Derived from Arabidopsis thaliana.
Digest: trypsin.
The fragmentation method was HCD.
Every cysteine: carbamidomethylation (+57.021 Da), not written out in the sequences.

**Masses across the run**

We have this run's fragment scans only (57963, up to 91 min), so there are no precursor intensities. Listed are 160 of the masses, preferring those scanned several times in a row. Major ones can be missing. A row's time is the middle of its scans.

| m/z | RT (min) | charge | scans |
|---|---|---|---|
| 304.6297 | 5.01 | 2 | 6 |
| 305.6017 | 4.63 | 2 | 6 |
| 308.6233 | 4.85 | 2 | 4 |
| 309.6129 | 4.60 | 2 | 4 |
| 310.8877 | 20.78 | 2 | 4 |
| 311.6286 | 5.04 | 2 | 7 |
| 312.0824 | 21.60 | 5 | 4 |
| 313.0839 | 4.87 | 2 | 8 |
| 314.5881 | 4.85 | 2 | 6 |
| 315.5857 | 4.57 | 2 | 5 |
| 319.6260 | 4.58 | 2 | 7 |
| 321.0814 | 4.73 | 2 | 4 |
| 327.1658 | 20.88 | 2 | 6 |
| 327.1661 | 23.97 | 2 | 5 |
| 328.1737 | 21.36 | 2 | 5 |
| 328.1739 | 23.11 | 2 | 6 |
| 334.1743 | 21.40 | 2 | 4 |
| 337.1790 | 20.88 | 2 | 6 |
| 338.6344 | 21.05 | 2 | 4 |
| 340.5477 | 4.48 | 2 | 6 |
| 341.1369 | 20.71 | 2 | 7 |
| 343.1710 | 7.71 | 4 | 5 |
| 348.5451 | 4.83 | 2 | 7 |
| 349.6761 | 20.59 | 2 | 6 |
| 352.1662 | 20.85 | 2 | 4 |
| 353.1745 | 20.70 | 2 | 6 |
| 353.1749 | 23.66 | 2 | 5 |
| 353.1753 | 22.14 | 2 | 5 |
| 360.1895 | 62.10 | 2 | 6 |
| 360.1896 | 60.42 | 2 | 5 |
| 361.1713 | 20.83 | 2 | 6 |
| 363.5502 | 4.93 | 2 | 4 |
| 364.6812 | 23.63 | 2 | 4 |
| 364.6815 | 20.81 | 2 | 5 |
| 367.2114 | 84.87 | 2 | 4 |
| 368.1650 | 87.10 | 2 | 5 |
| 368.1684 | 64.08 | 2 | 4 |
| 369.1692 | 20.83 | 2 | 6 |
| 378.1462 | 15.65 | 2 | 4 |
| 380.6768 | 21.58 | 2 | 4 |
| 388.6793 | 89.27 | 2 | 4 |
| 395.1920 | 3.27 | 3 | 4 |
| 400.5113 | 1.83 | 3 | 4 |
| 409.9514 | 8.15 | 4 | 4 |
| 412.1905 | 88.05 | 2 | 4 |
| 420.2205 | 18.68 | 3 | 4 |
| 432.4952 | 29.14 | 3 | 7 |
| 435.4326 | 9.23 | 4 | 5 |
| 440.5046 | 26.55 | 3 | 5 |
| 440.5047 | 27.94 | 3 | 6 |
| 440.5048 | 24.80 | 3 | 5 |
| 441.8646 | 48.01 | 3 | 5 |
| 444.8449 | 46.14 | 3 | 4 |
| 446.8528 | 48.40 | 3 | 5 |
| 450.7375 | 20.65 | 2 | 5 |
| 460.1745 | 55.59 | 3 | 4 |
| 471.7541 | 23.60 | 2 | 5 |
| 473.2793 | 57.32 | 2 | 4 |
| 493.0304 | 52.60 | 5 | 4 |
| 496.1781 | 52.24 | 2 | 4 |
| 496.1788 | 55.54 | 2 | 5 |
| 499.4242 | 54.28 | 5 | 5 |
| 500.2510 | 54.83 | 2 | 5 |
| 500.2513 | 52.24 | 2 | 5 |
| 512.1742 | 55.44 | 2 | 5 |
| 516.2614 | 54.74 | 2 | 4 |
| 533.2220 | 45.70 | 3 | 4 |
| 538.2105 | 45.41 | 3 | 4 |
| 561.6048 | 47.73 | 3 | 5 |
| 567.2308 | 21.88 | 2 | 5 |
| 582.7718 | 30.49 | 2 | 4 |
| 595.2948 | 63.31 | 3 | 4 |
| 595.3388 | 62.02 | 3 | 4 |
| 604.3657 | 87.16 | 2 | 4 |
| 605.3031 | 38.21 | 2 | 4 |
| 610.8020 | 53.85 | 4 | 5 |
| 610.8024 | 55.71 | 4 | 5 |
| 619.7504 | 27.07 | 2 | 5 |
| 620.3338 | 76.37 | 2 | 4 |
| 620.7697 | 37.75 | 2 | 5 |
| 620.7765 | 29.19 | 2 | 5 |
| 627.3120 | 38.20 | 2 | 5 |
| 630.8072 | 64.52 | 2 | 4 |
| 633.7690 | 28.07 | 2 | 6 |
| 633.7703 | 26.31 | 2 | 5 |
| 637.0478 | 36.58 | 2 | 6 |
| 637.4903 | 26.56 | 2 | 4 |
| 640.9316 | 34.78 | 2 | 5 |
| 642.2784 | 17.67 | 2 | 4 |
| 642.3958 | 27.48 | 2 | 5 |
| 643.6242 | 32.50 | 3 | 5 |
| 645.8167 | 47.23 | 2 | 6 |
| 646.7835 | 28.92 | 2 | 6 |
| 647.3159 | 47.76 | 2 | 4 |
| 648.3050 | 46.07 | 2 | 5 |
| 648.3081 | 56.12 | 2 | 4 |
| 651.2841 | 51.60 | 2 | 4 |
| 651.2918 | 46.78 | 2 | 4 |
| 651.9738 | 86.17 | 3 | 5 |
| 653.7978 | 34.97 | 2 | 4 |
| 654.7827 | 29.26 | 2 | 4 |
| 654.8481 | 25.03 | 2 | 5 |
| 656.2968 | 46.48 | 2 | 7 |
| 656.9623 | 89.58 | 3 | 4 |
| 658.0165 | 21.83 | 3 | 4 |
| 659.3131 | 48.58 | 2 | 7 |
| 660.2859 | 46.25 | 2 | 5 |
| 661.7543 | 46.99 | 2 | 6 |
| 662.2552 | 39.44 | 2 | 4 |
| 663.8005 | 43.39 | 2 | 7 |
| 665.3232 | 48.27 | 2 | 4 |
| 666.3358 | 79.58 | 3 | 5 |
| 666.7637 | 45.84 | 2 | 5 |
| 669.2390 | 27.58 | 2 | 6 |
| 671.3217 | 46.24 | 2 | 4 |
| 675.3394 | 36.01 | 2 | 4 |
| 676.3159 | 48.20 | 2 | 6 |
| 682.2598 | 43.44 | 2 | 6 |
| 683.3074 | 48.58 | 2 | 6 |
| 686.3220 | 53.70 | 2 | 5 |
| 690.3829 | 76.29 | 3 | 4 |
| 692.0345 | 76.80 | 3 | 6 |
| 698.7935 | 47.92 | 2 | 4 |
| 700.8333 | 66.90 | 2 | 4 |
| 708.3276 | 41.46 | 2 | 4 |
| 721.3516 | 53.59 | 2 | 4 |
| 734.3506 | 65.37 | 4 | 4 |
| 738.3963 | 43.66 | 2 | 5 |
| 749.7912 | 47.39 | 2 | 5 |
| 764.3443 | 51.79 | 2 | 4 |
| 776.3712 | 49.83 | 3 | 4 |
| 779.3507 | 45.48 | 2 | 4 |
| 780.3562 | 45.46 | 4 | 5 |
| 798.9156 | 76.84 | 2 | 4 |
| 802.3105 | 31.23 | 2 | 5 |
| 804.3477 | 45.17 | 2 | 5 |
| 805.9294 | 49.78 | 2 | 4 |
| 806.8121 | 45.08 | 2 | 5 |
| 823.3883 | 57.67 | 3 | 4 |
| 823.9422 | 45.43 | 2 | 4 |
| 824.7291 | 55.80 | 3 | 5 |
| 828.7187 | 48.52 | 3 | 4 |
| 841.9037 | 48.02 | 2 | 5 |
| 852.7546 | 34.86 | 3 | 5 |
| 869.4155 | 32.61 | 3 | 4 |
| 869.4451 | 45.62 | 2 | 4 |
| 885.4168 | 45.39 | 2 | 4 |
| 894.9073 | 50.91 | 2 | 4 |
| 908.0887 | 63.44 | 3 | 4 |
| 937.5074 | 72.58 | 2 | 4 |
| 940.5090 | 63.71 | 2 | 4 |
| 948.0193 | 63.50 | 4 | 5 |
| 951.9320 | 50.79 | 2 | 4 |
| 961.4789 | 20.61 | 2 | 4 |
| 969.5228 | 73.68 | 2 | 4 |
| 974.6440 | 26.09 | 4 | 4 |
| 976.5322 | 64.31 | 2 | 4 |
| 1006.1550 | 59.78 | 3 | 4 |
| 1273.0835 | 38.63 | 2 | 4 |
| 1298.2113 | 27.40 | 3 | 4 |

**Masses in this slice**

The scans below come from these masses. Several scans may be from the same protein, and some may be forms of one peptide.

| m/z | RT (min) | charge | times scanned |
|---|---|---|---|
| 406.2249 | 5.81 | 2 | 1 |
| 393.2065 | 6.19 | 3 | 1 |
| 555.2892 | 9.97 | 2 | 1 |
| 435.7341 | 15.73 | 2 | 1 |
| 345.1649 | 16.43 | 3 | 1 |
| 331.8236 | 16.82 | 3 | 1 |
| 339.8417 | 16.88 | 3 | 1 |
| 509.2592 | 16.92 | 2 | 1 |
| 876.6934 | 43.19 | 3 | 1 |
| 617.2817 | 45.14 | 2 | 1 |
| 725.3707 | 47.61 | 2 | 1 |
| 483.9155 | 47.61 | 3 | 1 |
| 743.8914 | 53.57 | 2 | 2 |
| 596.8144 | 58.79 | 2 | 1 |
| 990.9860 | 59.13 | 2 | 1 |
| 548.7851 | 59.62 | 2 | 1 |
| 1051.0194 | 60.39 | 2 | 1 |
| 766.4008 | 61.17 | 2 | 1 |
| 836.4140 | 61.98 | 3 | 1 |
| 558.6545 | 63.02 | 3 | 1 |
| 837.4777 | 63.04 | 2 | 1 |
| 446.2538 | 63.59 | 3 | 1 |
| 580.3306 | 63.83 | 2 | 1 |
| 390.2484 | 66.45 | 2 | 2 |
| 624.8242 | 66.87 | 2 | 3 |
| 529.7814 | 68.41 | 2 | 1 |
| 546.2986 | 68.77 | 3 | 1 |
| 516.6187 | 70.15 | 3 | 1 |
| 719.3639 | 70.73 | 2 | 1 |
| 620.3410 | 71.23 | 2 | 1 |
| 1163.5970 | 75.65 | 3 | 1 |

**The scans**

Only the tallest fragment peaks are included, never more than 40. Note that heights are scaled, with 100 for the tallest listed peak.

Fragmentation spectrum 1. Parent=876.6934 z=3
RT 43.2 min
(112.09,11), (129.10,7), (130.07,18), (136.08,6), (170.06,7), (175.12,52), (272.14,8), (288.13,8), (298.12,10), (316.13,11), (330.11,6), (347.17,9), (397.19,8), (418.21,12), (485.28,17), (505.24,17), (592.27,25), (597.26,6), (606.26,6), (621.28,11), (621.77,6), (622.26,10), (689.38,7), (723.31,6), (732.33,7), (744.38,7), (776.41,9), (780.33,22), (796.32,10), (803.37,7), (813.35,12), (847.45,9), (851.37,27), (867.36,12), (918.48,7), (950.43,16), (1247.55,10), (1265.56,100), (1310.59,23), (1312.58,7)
Peak annotations: -
Suggested sequence: not identified

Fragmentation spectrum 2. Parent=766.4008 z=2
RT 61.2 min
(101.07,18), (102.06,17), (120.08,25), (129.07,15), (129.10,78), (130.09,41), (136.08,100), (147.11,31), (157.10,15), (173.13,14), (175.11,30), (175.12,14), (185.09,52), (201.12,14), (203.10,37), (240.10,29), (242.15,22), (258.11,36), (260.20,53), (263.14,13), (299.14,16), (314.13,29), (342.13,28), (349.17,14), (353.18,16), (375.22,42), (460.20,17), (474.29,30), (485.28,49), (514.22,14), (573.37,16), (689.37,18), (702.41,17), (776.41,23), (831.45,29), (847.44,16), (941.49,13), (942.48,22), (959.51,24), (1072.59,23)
Peak annotations:
147.11,y1 +K
260.20,y2 +L
375.22,y3 +D
474.29,y4 +V
573.37,y5 +V
702.41,y6 +E
831.45,y7 +E
959.51,y8 +Q
1072.59,y9 +L
203.10,b2 +TT
460.20,b4 +EQ
129.10,y1-H2O
130.09,y1-NH3
941.49,y8-H2O
942.48,y8-NH3
185.09,b2-H2O
314.13,b3-H2O
175.11,a2
240.10,internal EQ-H2O
242.15,internal QL
258.11,internal EQ
101.07,Q immonium
102.06,E immonium
Suggested sequence: TTEQLQEEVVDLK [highly likely]
Protein: Large ribosomal subunit protein uL29c (RPL29, Q9FJP3)

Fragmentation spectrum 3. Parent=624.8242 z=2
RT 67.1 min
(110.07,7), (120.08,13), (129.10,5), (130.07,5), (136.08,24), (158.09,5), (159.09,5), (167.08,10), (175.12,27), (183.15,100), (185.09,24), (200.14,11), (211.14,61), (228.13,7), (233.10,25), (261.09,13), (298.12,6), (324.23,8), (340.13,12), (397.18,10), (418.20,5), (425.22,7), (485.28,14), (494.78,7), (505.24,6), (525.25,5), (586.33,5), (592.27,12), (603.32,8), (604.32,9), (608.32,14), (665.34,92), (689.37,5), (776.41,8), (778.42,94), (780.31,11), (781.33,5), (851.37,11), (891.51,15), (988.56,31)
Peak annotations:
175.12,y1 +R
608.32,y6
665.34,y7 +G
778.42,y8 +I
891.51,y9 +I
988.56,y10 +P
494.78,y10++
261.09,b2 +EM
158.09,y1-NH3
340.13,b3-H2O
233.10,a2
183.15,internal PI-CO
211.14,internal PI
228.13,internal IGG
324.23,internal PII
120.08,F immonium
Suggested sequence: EMPIIGGTGAFR [almost certain]
Protein: Dirigent protein 21 (DIR21, Q9SS03) (or a close relative)

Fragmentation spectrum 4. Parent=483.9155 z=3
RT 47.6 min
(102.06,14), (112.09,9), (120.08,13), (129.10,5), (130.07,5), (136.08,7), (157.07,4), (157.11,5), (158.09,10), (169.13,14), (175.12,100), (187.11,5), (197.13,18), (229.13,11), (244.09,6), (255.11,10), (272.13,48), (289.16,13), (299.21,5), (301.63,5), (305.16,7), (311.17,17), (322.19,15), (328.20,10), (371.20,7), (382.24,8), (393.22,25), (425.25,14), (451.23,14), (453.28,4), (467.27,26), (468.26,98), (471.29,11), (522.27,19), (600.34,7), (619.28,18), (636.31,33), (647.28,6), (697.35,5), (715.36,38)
Peak annotations:
175.12,y1 +R
322.19,y2 +F
393.22,y3 +A
522.27,y4 +E
636.31,y5 +N
299.21,b3 +KGL
471.29,b5 +TA
600.34,b6 +E
715.36,b7 +D
157.11,y1-H2O
158.09,y1-NH3
305.16,y2-NH3
619.28,y5-NH3
382.24,b4-H2O
453.28,b5-H2O
697.35,b7-H2O
244.09,internal NE
102.06,E immonium
112.09,R-NH3 immonium
120.08,F immonium
Suggested sequence: KGLTAEDVNEAFR [almost certain]
Protein: Glyceraldehyde-3-phosphate dehydrogenase GAPB, chloroplastic (GAPB, P25857)

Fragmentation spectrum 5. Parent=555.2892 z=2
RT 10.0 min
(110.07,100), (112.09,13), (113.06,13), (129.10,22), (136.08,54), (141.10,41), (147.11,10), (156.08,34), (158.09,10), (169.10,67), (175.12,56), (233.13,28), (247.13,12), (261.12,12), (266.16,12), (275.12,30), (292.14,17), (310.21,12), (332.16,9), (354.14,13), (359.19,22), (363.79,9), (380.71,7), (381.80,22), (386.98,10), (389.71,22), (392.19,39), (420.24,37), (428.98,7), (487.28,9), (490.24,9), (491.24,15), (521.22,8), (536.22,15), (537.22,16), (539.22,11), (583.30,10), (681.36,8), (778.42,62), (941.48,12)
Peak annotations:
147.11,y1 +K
359.19,y3 +PD
487.28,y4 +K
681.36,y6 +GH
778.42,y7 +P
389.71,y7++
941.48,y8 +Y
169.10,b2 +AP
332.16,b3 +Y
129.10,y1-H2O
380.71,y7-H2O++
141.10,a2
233.13,internal PY-CO
261.12,internal PY
266.16,internal HK
292.14,internal PGH
420.24,internal PGHK
110.07,H immonium
136.08,Y immonium
Suggested sequence: APYPGHKPDK [almost certain]
Protein: Dirigent protein 21 (DIR21, Q9SS03)

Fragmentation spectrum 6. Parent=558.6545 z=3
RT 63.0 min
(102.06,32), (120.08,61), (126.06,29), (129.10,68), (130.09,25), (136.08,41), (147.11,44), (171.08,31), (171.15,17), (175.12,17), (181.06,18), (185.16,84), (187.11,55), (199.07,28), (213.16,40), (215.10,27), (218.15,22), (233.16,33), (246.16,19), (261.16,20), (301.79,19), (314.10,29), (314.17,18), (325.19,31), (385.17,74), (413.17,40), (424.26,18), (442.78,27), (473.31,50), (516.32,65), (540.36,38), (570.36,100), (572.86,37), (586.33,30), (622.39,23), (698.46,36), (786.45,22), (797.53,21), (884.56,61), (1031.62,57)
Peak annotations:
147.11,y1 +K
473.31,y4 +QVV
570.36,y5 +P
698.46,y6 +K
797.53,y7 +V
884.56,y8 +S
442.78,y8++
1031.62,y9 +F
516.32,y9++
572.86,y10++ +I
622.39,y11++ +V
129.10,y1-H2O
130.09,y1-NH3
199.07,b2-H2O
314.10,b3-H2O
413.17,b4-H2O
102.06,a1
185.16,internal VI-CO
187.11,internal SV
213.16,internal VI
215.10,internal DV
233.16,internal IF-CO
261.16,internal IF
314.17,internal DVV
325.19,internal PQV
424.26,internal PQVV
120.08,F immonium
Suggested sequence: ESDVVIFSVKPQVVK [almost certain]
Protein: Pyrroline-5-carboxylate reductase (PROC1, P54904)

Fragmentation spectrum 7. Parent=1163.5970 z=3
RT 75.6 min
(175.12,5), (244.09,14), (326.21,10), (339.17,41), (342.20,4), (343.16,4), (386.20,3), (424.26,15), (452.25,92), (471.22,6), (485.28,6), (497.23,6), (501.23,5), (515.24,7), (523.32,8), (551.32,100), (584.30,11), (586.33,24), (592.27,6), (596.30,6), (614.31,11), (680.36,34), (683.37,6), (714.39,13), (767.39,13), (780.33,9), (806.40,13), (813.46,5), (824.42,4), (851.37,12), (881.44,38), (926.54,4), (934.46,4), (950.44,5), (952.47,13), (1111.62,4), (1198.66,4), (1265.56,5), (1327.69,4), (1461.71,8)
Peak annotations:
175.12,y1 +R
586.33,y5
501.23,b5
Suggested sequence: NTGVQ(deam)ANELVESALGYIARENVLPEHPPSVQR [less likely]; or N(deam)TGVQANELVESALGYIARENVLPEHPPSVQR [less likely]
Protein: Probable acyl-CoA dehydrogenase IBR3 (IBR3, Q8RWZ3), if the peptide is right

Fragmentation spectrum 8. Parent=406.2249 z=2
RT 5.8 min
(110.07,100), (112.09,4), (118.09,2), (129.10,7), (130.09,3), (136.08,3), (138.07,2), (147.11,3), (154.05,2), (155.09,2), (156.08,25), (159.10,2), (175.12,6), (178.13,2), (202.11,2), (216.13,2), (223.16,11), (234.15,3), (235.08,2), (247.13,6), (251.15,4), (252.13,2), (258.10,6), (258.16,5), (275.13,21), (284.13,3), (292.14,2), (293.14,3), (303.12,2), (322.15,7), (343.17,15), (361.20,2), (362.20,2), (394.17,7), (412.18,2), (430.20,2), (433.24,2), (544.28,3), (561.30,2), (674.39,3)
Peak annotations:
147.11,y1 +K
234.15,y2 +S
362.20,y4 +GA
433.24,y5 +A
561.30,y6 +Q
674.39,y7 +I
251.15,b2 +HI
129.10,y1-H2O
130.09,y1-NH3
216.13,y2-H2O
544.28,y6-NH3
361.20,b3-H2O
223.16,a2
110.07,H immonium
Suggested sequence: HIQAGASK [almost certain]
Protein: Glyceraldehyde-3-phosphate dehydrogenase GAPB, chloroplastic (GAPB, P25857)

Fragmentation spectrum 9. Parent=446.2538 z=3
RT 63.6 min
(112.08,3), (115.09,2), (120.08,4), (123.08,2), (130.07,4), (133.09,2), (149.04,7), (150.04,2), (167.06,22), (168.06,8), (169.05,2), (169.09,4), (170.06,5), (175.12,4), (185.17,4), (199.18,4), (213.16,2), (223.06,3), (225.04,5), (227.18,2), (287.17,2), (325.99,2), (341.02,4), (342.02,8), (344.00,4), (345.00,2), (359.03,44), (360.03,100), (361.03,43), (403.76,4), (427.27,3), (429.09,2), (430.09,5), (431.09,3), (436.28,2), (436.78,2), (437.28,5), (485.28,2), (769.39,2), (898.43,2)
Peak annotations:
769.39,y7
898.43,y8 +E
227.18,b2 +LL
199.18,a2
Suggested sequence: LLVLEAADHLDK [more likely than not]
Protein: Probable acyl-CoA dehydrogenase IBR3 (IBR3, Q8RWZ3), if the peptide is right

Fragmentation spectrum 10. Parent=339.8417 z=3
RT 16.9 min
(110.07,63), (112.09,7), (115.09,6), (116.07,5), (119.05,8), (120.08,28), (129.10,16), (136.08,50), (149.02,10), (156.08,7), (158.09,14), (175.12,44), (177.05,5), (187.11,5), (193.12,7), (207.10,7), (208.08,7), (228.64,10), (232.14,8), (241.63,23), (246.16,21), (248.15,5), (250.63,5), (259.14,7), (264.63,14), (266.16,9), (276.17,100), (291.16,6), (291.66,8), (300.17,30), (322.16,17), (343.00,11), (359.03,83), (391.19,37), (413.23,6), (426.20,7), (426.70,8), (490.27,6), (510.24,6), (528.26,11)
Peak annotations:
175.12,y1 +R
276.17,y2 +T
391.19,y3 +D
490.27,y4 +V
266.16,b2 +HK
413.23,b3 +F
528.26,b4 +D
264.63,b4++
158.09,y1-NH3
259.14,y2-NH3
248.15,b2-H2O
510.24,b4-H2O
110.07,H immonium
112.09,R-NH3 immonium
120.08,F immonium
Suggested sequence: HKFDVDTR [almost certain]
Protein: T-complex protein 1 subunit zeta 1 (CCT6A, Q9M888) (or a close relative)

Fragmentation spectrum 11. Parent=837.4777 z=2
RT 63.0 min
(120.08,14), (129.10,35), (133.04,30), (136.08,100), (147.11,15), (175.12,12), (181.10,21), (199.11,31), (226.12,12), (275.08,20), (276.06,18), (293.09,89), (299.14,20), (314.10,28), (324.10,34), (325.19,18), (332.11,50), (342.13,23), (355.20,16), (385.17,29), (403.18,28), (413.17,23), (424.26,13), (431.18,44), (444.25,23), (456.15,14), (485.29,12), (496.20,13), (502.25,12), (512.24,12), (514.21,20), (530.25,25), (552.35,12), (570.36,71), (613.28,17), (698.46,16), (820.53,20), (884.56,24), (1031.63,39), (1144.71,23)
Same neutral mass as scan 6, at another charge and at about the same time. Shared peaks include that scan's y1, y5, y6, y8 and y9.
Peak annotations:
147.11,y1 +K
570.36,y5
698.46,y6 +K
884.56,y8 +SV
1031.63,y9 +F
1144.71,y10 +I
332.11,b3 +ESD
431.18,b4 +V
530.25,b5 +V
129.10,y1-H2O
314.10,b3-H2O
413.17,b4-H2O
512.24,b5-H2O
403.18,a4
502.25,a5
325.19,internal PQV
424.26,internal PQVV
120.08,F immonium
Suggested sequence: ESDVVIFSVKPQVVK [almost certain]
Protein: Pyrroline-5-carboxylate reductase (PROC1, P54904)

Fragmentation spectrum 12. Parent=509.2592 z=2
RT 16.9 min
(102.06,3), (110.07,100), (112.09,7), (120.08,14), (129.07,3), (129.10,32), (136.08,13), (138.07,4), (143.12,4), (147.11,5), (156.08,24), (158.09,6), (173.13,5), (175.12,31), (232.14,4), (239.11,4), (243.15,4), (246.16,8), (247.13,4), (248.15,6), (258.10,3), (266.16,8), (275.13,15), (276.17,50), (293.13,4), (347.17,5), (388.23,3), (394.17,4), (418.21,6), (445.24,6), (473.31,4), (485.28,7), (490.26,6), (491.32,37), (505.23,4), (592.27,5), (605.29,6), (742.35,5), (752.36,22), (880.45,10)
The same neutral mass as scan 10, at another charge and at about the same time. The peaks in common include scan 10's b2, y1, y2 and y4.
Peak annotations:
175.12,y1 +R
276.17,y2 +T
490.26,y4 +VD
605.29,y5 +D
752.36,y6 +F
880.45,y7 +K
266.16,b2 +HK
742.35,b6
158.09,y1-NH3
248.15,b2-H2O
110.07,H immonium
112.09,R-NH3 immonium
120.08,F immonium
Suggested sequence: HKFDVDTR [almost certain]
Protein: T-complex protein 1 subunit zeta 1 (CCT6A, Q9M888) (or a close relative)

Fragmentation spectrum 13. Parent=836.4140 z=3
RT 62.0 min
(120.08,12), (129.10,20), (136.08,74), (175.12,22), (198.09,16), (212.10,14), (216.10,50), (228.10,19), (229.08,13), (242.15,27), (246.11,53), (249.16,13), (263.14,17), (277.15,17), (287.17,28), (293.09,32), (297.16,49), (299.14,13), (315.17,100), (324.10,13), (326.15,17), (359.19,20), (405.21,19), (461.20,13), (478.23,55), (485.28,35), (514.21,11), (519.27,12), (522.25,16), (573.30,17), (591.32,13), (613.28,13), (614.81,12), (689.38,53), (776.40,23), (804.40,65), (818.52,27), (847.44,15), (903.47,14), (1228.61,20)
Peak annotations:
175.12,y1 +R
519.27,y4 +ALC
689.38,y6 +GL
804.40,y7 +N(deam)
903.47,y8 +V
1228.61,y11 +PNN
614.81,y11++
120.08,F immonium
Suggested sequence: VPSTGFAASSTGNTPNNVN(deam)GLALCR picked at isotope +1 [about even]
Protein: Cysteine-rich repeat secretory protein 38 (CRRSP38, Q9LRJ9), if the peptide is right

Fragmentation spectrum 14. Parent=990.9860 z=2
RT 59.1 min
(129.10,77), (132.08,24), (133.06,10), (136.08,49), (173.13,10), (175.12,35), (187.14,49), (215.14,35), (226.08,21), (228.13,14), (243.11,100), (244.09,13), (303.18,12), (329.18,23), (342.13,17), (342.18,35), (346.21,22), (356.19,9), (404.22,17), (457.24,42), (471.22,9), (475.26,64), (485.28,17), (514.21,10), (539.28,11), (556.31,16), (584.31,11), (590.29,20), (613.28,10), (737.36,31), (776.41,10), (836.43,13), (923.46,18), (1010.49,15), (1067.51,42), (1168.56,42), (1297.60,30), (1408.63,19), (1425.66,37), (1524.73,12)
Peak annotations:
175.12,y1 +R
303.18,y2 +Q
404.22,y3 +T
475.26,y4 +A
590.29,y5 +D
737.36,y6 +F
836.43,y7 +V
923.46,y8 +S
1010.49,y9 +S
1067.51,y10 +G
1168.56,y11 +T
1297.60,y12 +E
1425.66,y13 +Q
1524.73,y14 +V
215.14,b2 +TI
329.18,b3 +N
457.24,b4 +Q
556.31,b5 +V
1408.63,y13-NH3
539.28,b5-NH3
187.14,a2
228.13,internal IN
243.11,internal NQ
342.18,internal NQV
356.19,internal INQ
Suggested sequence: TINQVQETGSSVFDATQR [almost certain]
Protein: Calcium sensing receptor, chloroplastic (CAS, Q9FN48)

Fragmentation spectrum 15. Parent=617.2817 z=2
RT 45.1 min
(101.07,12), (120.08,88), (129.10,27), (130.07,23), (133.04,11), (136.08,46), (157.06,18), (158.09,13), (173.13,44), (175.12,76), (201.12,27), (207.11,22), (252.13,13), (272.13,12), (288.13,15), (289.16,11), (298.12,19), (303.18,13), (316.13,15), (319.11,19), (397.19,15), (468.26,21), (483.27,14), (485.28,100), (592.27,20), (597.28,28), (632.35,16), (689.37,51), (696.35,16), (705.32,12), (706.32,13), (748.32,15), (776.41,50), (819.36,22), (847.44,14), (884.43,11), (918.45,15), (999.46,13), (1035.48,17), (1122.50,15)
Peak annotations:
175.12,y1 +R
597.28,y5
696.35,y6 +V
884.43,y8 +ST
999.46,y9 +D
158.09,y1-NH3
207.11,a2
120.08,F immonium
136.08,Y immonium
Suggested sequence: FSDSTVAMYGR [almost certain]
Protein: Dirigent protein 21 (DIR21, Q9SS03)

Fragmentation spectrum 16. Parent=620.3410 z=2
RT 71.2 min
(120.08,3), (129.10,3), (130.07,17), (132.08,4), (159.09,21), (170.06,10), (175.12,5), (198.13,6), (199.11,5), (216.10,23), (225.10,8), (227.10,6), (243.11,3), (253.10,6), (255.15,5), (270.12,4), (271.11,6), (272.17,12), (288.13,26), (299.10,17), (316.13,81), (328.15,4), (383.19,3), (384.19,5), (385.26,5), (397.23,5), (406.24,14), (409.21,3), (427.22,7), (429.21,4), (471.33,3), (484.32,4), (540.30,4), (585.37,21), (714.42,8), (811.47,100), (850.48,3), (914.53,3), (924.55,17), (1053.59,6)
Peak annotations:
175.12,y1 +R
272.17,y2 +P
385.26,y3 +I
484.32,y4 +V
585.37,y5 +T
714.42,y6 +E
811.47,y7 +P
406.24,y7++
924.55,y8 +I
1053.59,y9 +E
316.13,b2 +WE
429.21,b3 +I
255.15,y2-NH3
397.23,y7-H2O++
288.13,a2
199.11,internal PE-CO
227.10,internal PE
328.15,internal PET
427.22,internal PETV
540.30,internal PETVI
159.09,W immonium
Suggested sequence: WEIPETVIPR [almost certain]
Protein: Maltase (AT9943_LOCUS18913, A0A7G2FDZ4)

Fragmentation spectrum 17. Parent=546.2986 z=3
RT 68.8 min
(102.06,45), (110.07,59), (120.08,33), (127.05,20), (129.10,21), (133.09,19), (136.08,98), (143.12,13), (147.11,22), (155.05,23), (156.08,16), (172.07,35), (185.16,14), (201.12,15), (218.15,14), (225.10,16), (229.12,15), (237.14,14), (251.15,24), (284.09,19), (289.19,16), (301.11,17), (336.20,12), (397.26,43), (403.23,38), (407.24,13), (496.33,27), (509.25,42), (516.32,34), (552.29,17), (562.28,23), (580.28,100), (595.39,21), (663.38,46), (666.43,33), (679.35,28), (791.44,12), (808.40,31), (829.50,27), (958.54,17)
Peak annotations:
147.11,y1 +K
397.26,y3 +HL
496.33,y4 +V
595.39,y5 +V
666.43,y6 +A
829.50,y7 +Y
958.54,y8 +E
225.10,b2 +HS
509.25,b6
580.28,b7 +A
679.35,b8 +V
808.40,b9 +E
129.10,y1-H2O
562.28,b7-H2O
552.29,a7
201.12,internal VE-CO
229.12,internal VE
237.14,internal VH
251.15,internal HL
336.20,internal VVH
407.24,internal AVVH
102.06,E immonium
110.07,H immonium
136.08,Y immonium
Suggested sequence: HSGVGAAVEYAVVHLK [almost certain]
Protein: Beta carbonic anhydrase 4 (BCA4, Q94CE4)

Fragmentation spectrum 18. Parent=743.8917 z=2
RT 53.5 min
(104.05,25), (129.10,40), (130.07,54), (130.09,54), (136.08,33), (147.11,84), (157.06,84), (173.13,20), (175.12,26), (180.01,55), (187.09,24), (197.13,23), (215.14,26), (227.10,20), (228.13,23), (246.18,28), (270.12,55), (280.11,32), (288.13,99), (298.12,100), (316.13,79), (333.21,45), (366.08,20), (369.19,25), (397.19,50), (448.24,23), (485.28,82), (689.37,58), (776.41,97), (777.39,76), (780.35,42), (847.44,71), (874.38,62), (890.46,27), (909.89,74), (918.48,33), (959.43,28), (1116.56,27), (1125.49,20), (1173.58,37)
Peak annotations:
175.12,y1 +R
890.46,y8
1116.56,y10 +PE
1173.58,y11 +G
215.14,b2 +LT
197.13,b2-H2O
Suggested sequence: LTVGPEITSEEVGR [highly likely]
Protein: Dirigent protein 21 (DIR21, Q9SS03) (or a close relative)

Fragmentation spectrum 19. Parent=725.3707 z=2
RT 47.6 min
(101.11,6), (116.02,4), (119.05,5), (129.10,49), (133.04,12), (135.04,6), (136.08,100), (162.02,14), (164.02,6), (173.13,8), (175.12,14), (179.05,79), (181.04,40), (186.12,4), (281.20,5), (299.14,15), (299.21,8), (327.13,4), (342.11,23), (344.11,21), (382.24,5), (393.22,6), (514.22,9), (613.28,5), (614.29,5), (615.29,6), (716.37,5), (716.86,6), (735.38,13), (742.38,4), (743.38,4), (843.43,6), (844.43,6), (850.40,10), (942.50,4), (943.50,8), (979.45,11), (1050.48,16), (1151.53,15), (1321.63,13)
Same neutral mass as scan 4, at another charge and at about the same time. Recurring here: that scan's b3, y1 and y3.
Peak annotations:
175.12,y1 +R
393.22,y3 +AF
735.38,y6 +VNE
850.40,y7 +D
979.45,y8 +E
1050.48,y9 +A
1151.53,y10 +T
1321.63,y12 +GL
186.12,b2 +KG
299.21,b3 +L
281.20,b3-H2O
382.24,b4-H2O
101.11,a1
716.37,precursor-H2O++
716.86,precursor-NH3++
Suggested sequence: KGLTAEDVNEAFR [almost certain]
Protein: Glyceraldehyde-3-phosphate dehydrogenase GAPB, chloroplastic (GAPB, P25857)

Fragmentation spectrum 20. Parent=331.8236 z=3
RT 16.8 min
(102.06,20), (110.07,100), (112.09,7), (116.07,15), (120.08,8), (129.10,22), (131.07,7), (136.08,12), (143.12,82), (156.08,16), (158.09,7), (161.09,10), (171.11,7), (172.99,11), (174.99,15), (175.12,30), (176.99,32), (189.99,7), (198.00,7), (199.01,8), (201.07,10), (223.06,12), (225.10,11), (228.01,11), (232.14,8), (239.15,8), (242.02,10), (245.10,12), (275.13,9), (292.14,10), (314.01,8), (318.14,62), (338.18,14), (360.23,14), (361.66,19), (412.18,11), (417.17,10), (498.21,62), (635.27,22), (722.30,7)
Peak annotations:
175.12,y1 +R
338.18,y2 +Y
498.21,y3 +C
635.27,y4 +H
318.14,y4++
722.30,y5 +S
361.66,y5++
412.18,y6++ +T
171.11,b2 +GL
158.09,y1-NH3
143.12,a2
225.10,internal SH
110.07,H immonium
112.09,R-NH3 immonium
136.08,Y immonium
Suggested sequence: GLTSHCYR [almost certain]
Protein: Phenylalanine--tRNA ligase, chloroplastic/mitochondrial (At3g58140, Q94K73)

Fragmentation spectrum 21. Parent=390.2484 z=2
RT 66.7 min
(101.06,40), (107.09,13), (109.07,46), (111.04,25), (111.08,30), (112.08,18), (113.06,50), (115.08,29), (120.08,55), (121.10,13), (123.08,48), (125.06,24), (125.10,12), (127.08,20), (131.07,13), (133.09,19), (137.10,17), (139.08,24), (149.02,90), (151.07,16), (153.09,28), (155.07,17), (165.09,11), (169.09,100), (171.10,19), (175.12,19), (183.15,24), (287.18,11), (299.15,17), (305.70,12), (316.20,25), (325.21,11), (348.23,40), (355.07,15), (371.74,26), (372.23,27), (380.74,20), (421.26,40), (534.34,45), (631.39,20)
Peak annotations:
175.12,y1 +R
421.26,b4
534.34,b5 +L
Suggested sequence: HALVLAR [highly likely]
Protein: Transcription factor bHLH140 (AXX17_At5g00340, A0A178UEG0)

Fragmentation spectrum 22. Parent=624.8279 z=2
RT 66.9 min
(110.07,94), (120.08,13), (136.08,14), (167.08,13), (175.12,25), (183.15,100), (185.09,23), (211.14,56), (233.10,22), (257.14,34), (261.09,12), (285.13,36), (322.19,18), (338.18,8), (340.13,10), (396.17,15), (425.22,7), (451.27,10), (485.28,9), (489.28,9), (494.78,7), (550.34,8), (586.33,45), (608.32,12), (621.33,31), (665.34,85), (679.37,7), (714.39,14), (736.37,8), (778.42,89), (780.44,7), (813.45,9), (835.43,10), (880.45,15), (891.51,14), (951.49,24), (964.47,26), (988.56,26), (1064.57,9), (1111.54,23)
The same precursor as scan 3 and at about the same time. Recurring here: that scan's b2, y1, y6, y7, y8, y9, y10 and y10++.
Peak annotations:
175.12,y1 +R
322.19,y2 +F
608.32,y6
665.34,y7 +G
778.42,y8 +I
891.51,y9 +I
988.56,y10 +P
494.78,y10++
261.09,b2 +EM
340.13,b3-H2O
233.10,a2
120.08,F immonium
Suggested sequence: EMPIIGGTGAFR [highly likely]
Protein: Dirigent protein 21 (DIR21, Q9SS03) (or a close relative)

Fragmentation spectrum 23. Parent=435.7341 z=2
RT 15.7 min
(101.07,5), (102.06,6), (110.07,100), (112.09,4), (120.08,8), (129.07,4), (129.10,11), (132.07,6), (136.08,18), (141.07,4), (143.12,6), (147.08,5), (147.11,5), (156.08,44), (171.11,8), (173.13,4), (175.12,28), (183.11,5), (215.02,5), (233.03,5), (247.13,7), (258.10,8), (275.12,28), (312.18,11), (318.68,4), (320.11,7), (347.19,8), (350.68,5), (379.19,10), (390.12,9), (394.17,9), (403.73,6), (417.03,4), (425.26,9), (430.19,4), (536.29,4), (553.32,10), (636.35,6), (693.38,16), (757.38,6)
Peak annotations:
175.12,y1 +R
312.18,y2 +H
425.26,y3 +L
553.32,y4 +Q
350.68,y5++ +M(ox)
757.38,y6 +G
379.19,y6++
171.11,b2 +LG
536.29,y4-NH3
636.35,y5-CH4SO
318.68,y5-CH4SO++
693.38,y6-CH4SO
347.19,y6-CH4SO++
143.12,a2
403.73,precursor-CH4SO++
101.07,Q immonium
110.07,H immonium
112.09,R-NH3 immonium
Suggested sequence: LGM(ox)QLHR [almost certain]
Protein: Phenylalanine--tRNA ligase, chloroplastic/mitochondrial (At3g58140, Q94K73)

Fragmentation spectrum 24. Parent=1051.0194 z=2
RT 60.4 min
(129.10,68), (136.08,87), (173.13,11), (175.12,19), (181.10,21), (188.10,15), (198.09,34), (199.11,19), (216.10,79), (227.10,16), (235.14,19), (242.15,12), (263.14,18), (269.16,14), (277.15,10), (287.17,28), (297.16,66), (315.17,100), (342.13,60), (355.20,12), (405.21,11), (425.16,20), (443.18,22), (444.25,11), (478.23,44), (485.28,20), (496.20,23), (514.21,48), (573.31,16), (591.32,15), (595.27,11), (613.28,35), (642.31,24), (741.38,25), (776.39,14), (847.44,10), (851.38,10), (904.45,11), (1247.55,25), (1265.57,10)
Peak annotations:
175.12,y1 +R
478.23,y4 +SDT
904.45,y9-NH3
173.13,a2
136.08,Y immonium
Suggested sequence: SLADSLYGTDRGLSVSSDTR picked at isotope +1 [about even]; or LSGPHNITYERSAQLGDSR [less likely]
Protein: Probable plastid-lipid-associated protein 1, chloroplastic (PAP1, O81439), if the peptide is right

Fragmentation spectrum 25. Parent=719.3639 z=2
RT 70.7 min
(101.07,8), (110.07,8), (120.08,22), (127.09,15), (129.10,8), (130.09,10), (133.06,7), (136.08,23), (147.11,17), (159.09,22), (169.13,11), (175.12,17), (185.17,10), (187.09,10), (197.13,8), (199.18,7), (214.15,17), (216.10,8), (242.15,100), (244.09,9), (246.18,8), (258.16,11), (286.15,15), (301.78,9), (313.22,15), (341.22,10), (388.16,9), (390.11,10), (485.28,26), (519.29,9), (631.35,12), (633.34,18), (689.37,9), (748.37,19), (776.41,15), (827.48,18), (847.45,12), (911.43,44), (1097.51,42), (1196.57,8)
Peak annotations:
147.11,y1 +K
246.18,y2 +V
519.29,y4 +CL
633.34,y5 +N
748.37,y6 +D
911.43,y7 +Y
1097.51,y8 +W
1196.57,y9 +V
242.15,b3 +AGI
341.22,b4 +V
129.10,y1-H2O
130.09,y1-NH3
101.07,a2
214.15,a3
313.22,a4
258.16,internal VW-CO
286.15,internal VW
388.16,internal NCL
390.11,internal DNC
136.08,Y immonium
159.09,W immonium
Suggested sequence: AGIVWYDNCLVK [almost certain]
Protein: Cysteine-rich repeat secretory protein 38 (CRRSP38, Q9LRJ9)

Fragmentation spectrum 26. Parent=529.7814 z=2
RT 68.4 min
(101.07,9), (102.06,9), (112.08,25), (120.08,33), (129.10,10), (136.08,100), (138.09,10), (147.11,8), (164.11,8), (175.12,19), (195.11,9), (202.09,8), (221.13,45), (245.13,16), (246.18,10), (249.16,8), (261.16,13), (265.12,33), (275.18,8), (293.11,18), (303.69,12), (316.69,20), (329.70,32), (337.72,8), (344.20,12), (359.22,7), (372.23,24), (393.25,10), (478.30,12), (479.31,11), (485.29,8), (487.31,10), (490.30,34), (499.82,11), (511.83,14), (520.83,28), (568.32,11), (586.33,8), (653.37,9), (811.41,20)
Peak annotations:
147.11,y1 +K
246.18,y2 +V
393.25,y3 +F
490.30,y4 +P
653.37,y5 +Y
293.11,b2 +YE
129.10,y1-H2O
265.12,a2
344.20,internal PFV
102.06,E immonium
120.08,F immonium
136.08,Y immonium
Suggested sequence: YEIYPFVK [almost certain]
Protein: Cysteine-rich repeat secretory protein 38 (CRRSP38, Q9LRJ9) (or a close relative)

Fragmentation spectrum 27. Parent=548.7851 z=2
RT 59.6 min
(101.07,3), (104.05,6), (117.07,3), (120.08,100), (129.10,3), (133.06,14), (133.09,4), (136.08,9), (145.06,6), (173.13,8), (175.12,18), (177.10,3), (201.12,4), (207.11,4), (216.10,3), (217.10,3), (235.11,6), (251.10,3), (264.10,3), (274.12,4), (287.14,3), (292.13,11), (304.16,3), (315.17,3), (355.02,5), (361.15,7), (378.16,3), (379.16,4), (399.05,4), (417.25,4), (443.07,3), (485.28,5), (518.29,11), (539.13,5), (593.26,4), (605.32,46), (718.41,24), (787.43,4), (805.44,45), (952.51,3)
Peak annotations:
175.12,y1 +R
304.16,y2 +E
417.25,y3 +I
518.29,y4 +T
605.32,y5 +S
718.41,y6 +L
805.44,y7 +S
952.51,y8 +F
145.06,b2 +SG
292.13,b3 +F
379.16,b4 +S
287.14,y2-NH3
787.43,y7-H2O
274.12,b3-H2O
361.15,b4-H2O
117.07,a2
173.13,internal SL-CO
201.12,internal SL
207.11,internal FS-CO
217.10,internal FS-H2O
235.11,internal FS
120.08,F immonium
Suggested sequence: SGFSLSTIER [almost certain]
Protein: Wiskott-aldrich syndrome family protein, putative (DUF1118) (RIQ1, Q9SD79)

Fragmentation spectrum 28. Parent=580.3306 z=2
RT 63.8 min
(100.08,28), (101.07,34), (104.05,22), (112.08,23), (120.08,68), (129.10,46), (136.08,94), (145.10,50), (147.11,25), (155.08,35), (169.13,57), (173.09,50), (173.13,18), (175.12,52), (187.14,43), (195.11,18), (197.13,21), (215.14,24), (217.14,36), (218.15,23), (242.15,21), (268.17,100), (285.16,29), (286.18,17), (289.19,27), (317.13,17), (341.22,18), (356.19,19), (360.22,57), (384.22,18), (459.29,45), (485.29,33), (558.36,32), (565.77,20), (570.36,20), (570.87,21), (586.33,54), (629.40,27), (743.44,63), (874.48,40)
Peak annotations:
147.11,y1 +K
218.15,y2 +A
289.19,y3 +A
360.22,y4 +A
459.29,y5 +V
558.36,y6 +V
629.40,y7 +A
743.44,y8 +N
874.48,y9 +M
173.09,b2 +AT
286.18,b3 +L
129.10,y1-H2O
155.08,b2-H2O
268.17,b3-H2O
145.10,a2
187.14,internal TL-CO
197.13,internal TL-H2O
215.14,internal TL
242.15,internal VAA
285.16,internal NAV
317.13,internal MNA
341.22,internal AVVA
104.05,M immonium
Suggested sequence: ATLMNAVVAAAK [almost certain]
Protein: Pyrroline-5-carboxylate reductase (PROC1, P54904)

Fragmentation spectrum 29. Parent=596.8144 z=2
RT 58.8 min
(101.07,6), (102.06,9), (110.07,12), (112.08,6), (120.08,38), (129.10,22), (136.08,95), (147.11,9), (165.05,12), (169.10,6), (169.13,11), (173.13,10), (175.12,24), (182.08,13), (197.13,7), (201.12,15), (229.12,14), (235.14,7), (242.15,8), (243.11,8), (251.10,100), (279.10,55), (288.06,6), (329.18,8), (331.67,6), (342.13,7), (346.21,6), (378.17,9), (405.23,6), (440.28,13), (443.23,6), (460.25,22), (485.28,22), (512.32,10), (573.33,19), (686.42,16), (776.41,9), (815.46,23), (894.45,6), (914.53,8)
Peak annotations:
147.11,y1 +K
346.21,y3 +QA
460.25,y4 +N
573.33,y5 +I
686.42,y6 +L
815.46,y7 +E
914.53,y8 +V
279.10,b2 +DY
378.17,b3 +V
129.10,y1-H2O
201.12,y2-NH3
329.18,y3-NH3
443.23,y4-NH3
251.10,a2
229.12,internal VE
243.11,internal NQ
101.07,Q immonium
102.06,E immonium
136.08,Y immonium
Suggested sequence: DYVELINQAK [almost certain]
Protein: hypothetical protein (At5g48790, A0A178UIU7)

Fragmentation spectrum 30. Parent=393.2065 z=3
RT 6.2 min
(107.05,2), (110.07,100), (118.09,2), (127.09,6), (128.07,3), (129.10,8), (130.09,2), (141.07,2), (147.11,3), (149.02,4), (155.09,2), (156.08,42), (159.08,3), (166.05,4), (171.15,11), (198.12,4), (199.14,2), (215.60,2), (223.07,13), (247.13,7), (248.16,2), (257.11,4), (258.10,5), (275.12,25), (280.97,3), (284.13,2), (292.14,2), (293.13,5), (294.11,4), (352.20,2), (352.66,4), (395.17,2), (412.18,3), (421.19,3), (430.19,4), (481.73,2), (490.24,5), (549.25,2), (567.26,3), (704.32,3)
Peak annotations:
147.11,y1 +K
248.16,y2 +T
490.24,y10++
199.14,b2 +VV
129.10,y1-H2O
130.09,y1-NH3
481.73,y10-NH3++
171.15,a2
110.07,H immonium
Suggested sequence: VVGGANHSHATK [highly likely]
Protein: Catalase-3 (CAT3, Q42547)

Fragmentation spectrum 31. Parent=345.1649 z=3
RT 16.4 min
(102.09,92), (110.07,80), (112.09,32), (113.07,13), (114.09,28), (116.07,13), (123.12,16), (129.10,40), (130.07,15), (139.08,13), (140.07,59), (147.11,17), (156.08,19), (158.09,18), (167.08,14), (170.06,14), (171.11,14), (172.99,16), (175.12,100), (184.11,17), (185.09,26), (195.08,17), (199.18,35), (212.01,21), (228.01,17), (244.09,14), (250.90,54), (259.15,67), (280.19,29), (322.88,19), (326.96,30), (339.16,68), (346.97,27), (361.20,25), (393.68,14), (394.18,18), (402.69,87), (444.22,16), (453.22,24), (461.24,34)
Peak annotations:
175.12,y1 +R
361.20,y2 +W
259.15,y3++ +R
402.69,y6++ +DGD
453.22,y7++ +T
158.09,y1-NH3
393.68,y6-H2O++
394.18,y6-NH3++
339.16,precursor-H2O+++
112.09,R-NH3 immonium
Suggested sequence: QTDGDRWR [almost certain]
Protein: Ribulose bisphosphate carboxylase/oxygenase activase, chloroplastic (RCA, P10896)

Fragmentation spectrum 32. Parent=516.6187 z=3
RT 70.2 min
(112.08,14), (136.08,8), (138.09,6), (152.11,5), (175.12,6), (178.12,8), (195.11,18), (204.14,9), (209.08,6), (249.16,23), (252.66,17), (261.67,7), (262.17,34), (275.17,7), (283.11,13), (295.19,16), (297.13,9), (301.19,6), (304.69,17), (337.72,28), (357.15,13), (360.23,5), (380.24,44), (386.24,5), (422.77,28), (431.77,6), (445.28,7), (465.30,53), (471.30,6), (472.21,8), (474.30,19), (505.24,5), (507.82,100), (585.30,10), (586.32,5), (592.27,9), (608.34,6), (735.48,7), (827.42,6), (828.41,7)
Peak annotations:
204.14,y2 +GK
445.28,y4 +LQ
608.34,y5 +Y
472.21,b4
585.30,b5 +I
827.42,b7 +LE
136.08,Y immonium
Suggested sequence: GREEILELYLQGK [highly likely]
Protein: ATP-dependent zinc metalloprotease FTSH 11, chloroplastic/mitochondrial (FTSH11, Q9FGM0)

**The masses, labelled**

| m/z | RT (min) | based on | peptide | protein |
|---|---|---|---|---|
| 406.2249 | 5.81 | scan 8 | HIQAGASK | GAPB |
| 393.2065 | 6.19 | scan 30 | VVGGANHSHATK | CAT3 |
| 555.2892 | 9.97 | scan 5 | APYPGHKPDK | DIR21 |
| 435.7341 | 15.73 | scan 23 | LGM(ox)QLHR | At3g58140 |
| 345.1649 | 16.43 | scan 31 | QTDGDRWR | RCA |
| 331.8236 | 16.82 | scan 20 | GLTSHCYR | At3g58140 |
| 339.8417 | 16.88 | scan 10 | HKFDVDTR | CCT6A (or a close relative) |
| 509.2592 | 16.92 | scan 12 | HKFDVDTR | CCT6A (or a close relative) |
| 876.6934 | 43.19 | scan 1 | unknown | - |
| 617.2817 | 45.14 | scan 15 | FSDSTVAMYGR | DIR21 |
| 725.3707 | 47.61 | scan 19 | KGLTAEDVNEAFR | GAPB |
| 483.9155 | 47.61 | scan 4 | KGLTAEDVNEAFR | GAPB |
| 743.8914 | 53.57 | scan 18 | LTVGPEITSEEVGR | DIR21 (or a close relative) |
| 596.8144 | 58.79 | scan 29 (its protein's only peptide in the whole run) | DYVELINQAK | hypothetical protein (A0A178UIU7) (rests on one peptide) |
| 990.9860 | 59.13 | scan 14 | TINQVQETGSSVFDATQR | CAS |
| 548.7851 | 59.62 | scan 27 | SGFSLSTIER | RIQ1 |
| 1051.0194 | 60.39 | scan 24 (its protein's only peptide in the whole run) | SLADSLYGTDRGLSVSSDTR picked at isotope +1 (only a guess) | PAP1, if the peptide is right (rests on one peptide) |
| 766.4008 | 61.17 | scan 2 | TTEQLQEEVVDLK | RPL29 |
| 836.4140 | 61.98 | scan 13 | VPSTGFAASSTGNTPNNVN(deam)GLALCR picked at isotope +1 (uncertain) | CRRSP38, if the peptide is right |
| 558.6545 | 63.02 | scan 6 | ESDVVIFSVKPQVVK | PROC1 |
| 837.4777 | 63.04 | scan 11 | ESDVVIFSVKPQVVK | PROC1 |
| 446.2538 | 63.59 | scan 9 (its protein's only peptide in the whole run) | LLVLEAADHLDK (uncertain) | IBR3, if the peptide is right (rests on one peptide) |
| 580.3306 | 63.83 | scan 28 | ATLMNAVVAAAK | PROC1 |
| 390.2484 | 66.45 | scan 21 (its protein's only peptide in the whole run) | HALVLAR | Transcription factor bHLH140 (A0A178UEG0) (rests on one peptide) |
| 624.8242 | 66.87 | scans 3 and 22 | EMPIIGGTGAFR | DIR21 (or a close relative) |
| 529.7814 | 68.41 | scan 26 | YEIYPFVK | CRRSP38 (or a close relative) |
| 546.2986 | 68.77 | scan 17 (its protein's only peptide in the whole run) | HSGVGAAVEYAVVHLK | BCA4 (rests on one peptide) |
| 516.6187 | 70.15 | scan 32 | GREEILELYLQGK | FTSH11 |
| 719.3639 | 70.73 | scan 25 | AGIVWYDNCLVK | CRRSP38 |
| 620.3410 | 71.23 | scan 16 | WEIPETVIPR | Maltase (A0A7G2FDZ4) |
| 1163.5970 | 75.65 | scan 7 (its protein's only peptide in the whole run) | NTGVQ(deam)ANELVESALGYIARENVLPEHPPSVQR (only a guess) | IBR3, if the peptide is right (rests on one peptide) |

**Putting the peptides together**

- Scans 3, 5, 15, 18 and 22: 4 peptides of Dirigent protein 21 (DIR21, Q9SS03). These scans cover residues 34-43, 88-101, 129-139 and 148-159 of its 189 residues. 2 of the peptides could also come from a close relative.
- Scans 4, 8 and 19: 2 peptides of Glyceraldehyde-3-phosphate dehydrogenase GAPB, chloroplastic (GAPB, P25857). These scans cover residues 191-198 and 334-346 of its 447 residues.
- Scans 6, 11 and 28: 2 peptides of Pyrroline-5-carboxylate reductase (PROC1, P54904). These scans cover residues 71-85 and 257-268 of its 276 residues.
- Scans 20 and 23: 2 peptides of Phenylalanine--tRNA ligase, chloroplastic/mitochondrial (At3g58140, Q94K73). These scans cover residues 85-91 and 387-394 of its 429 residues.
- Scans 25 and 26: 2 peptides of Cysteine-rich repeat secretory protein 38 (CRRSP38, Q9LRJ9). These scans cover residues 119-130 and 243-250 of its 252 residues. 1 of the peptides could also come from a close relative. Scan 13 may belong here too.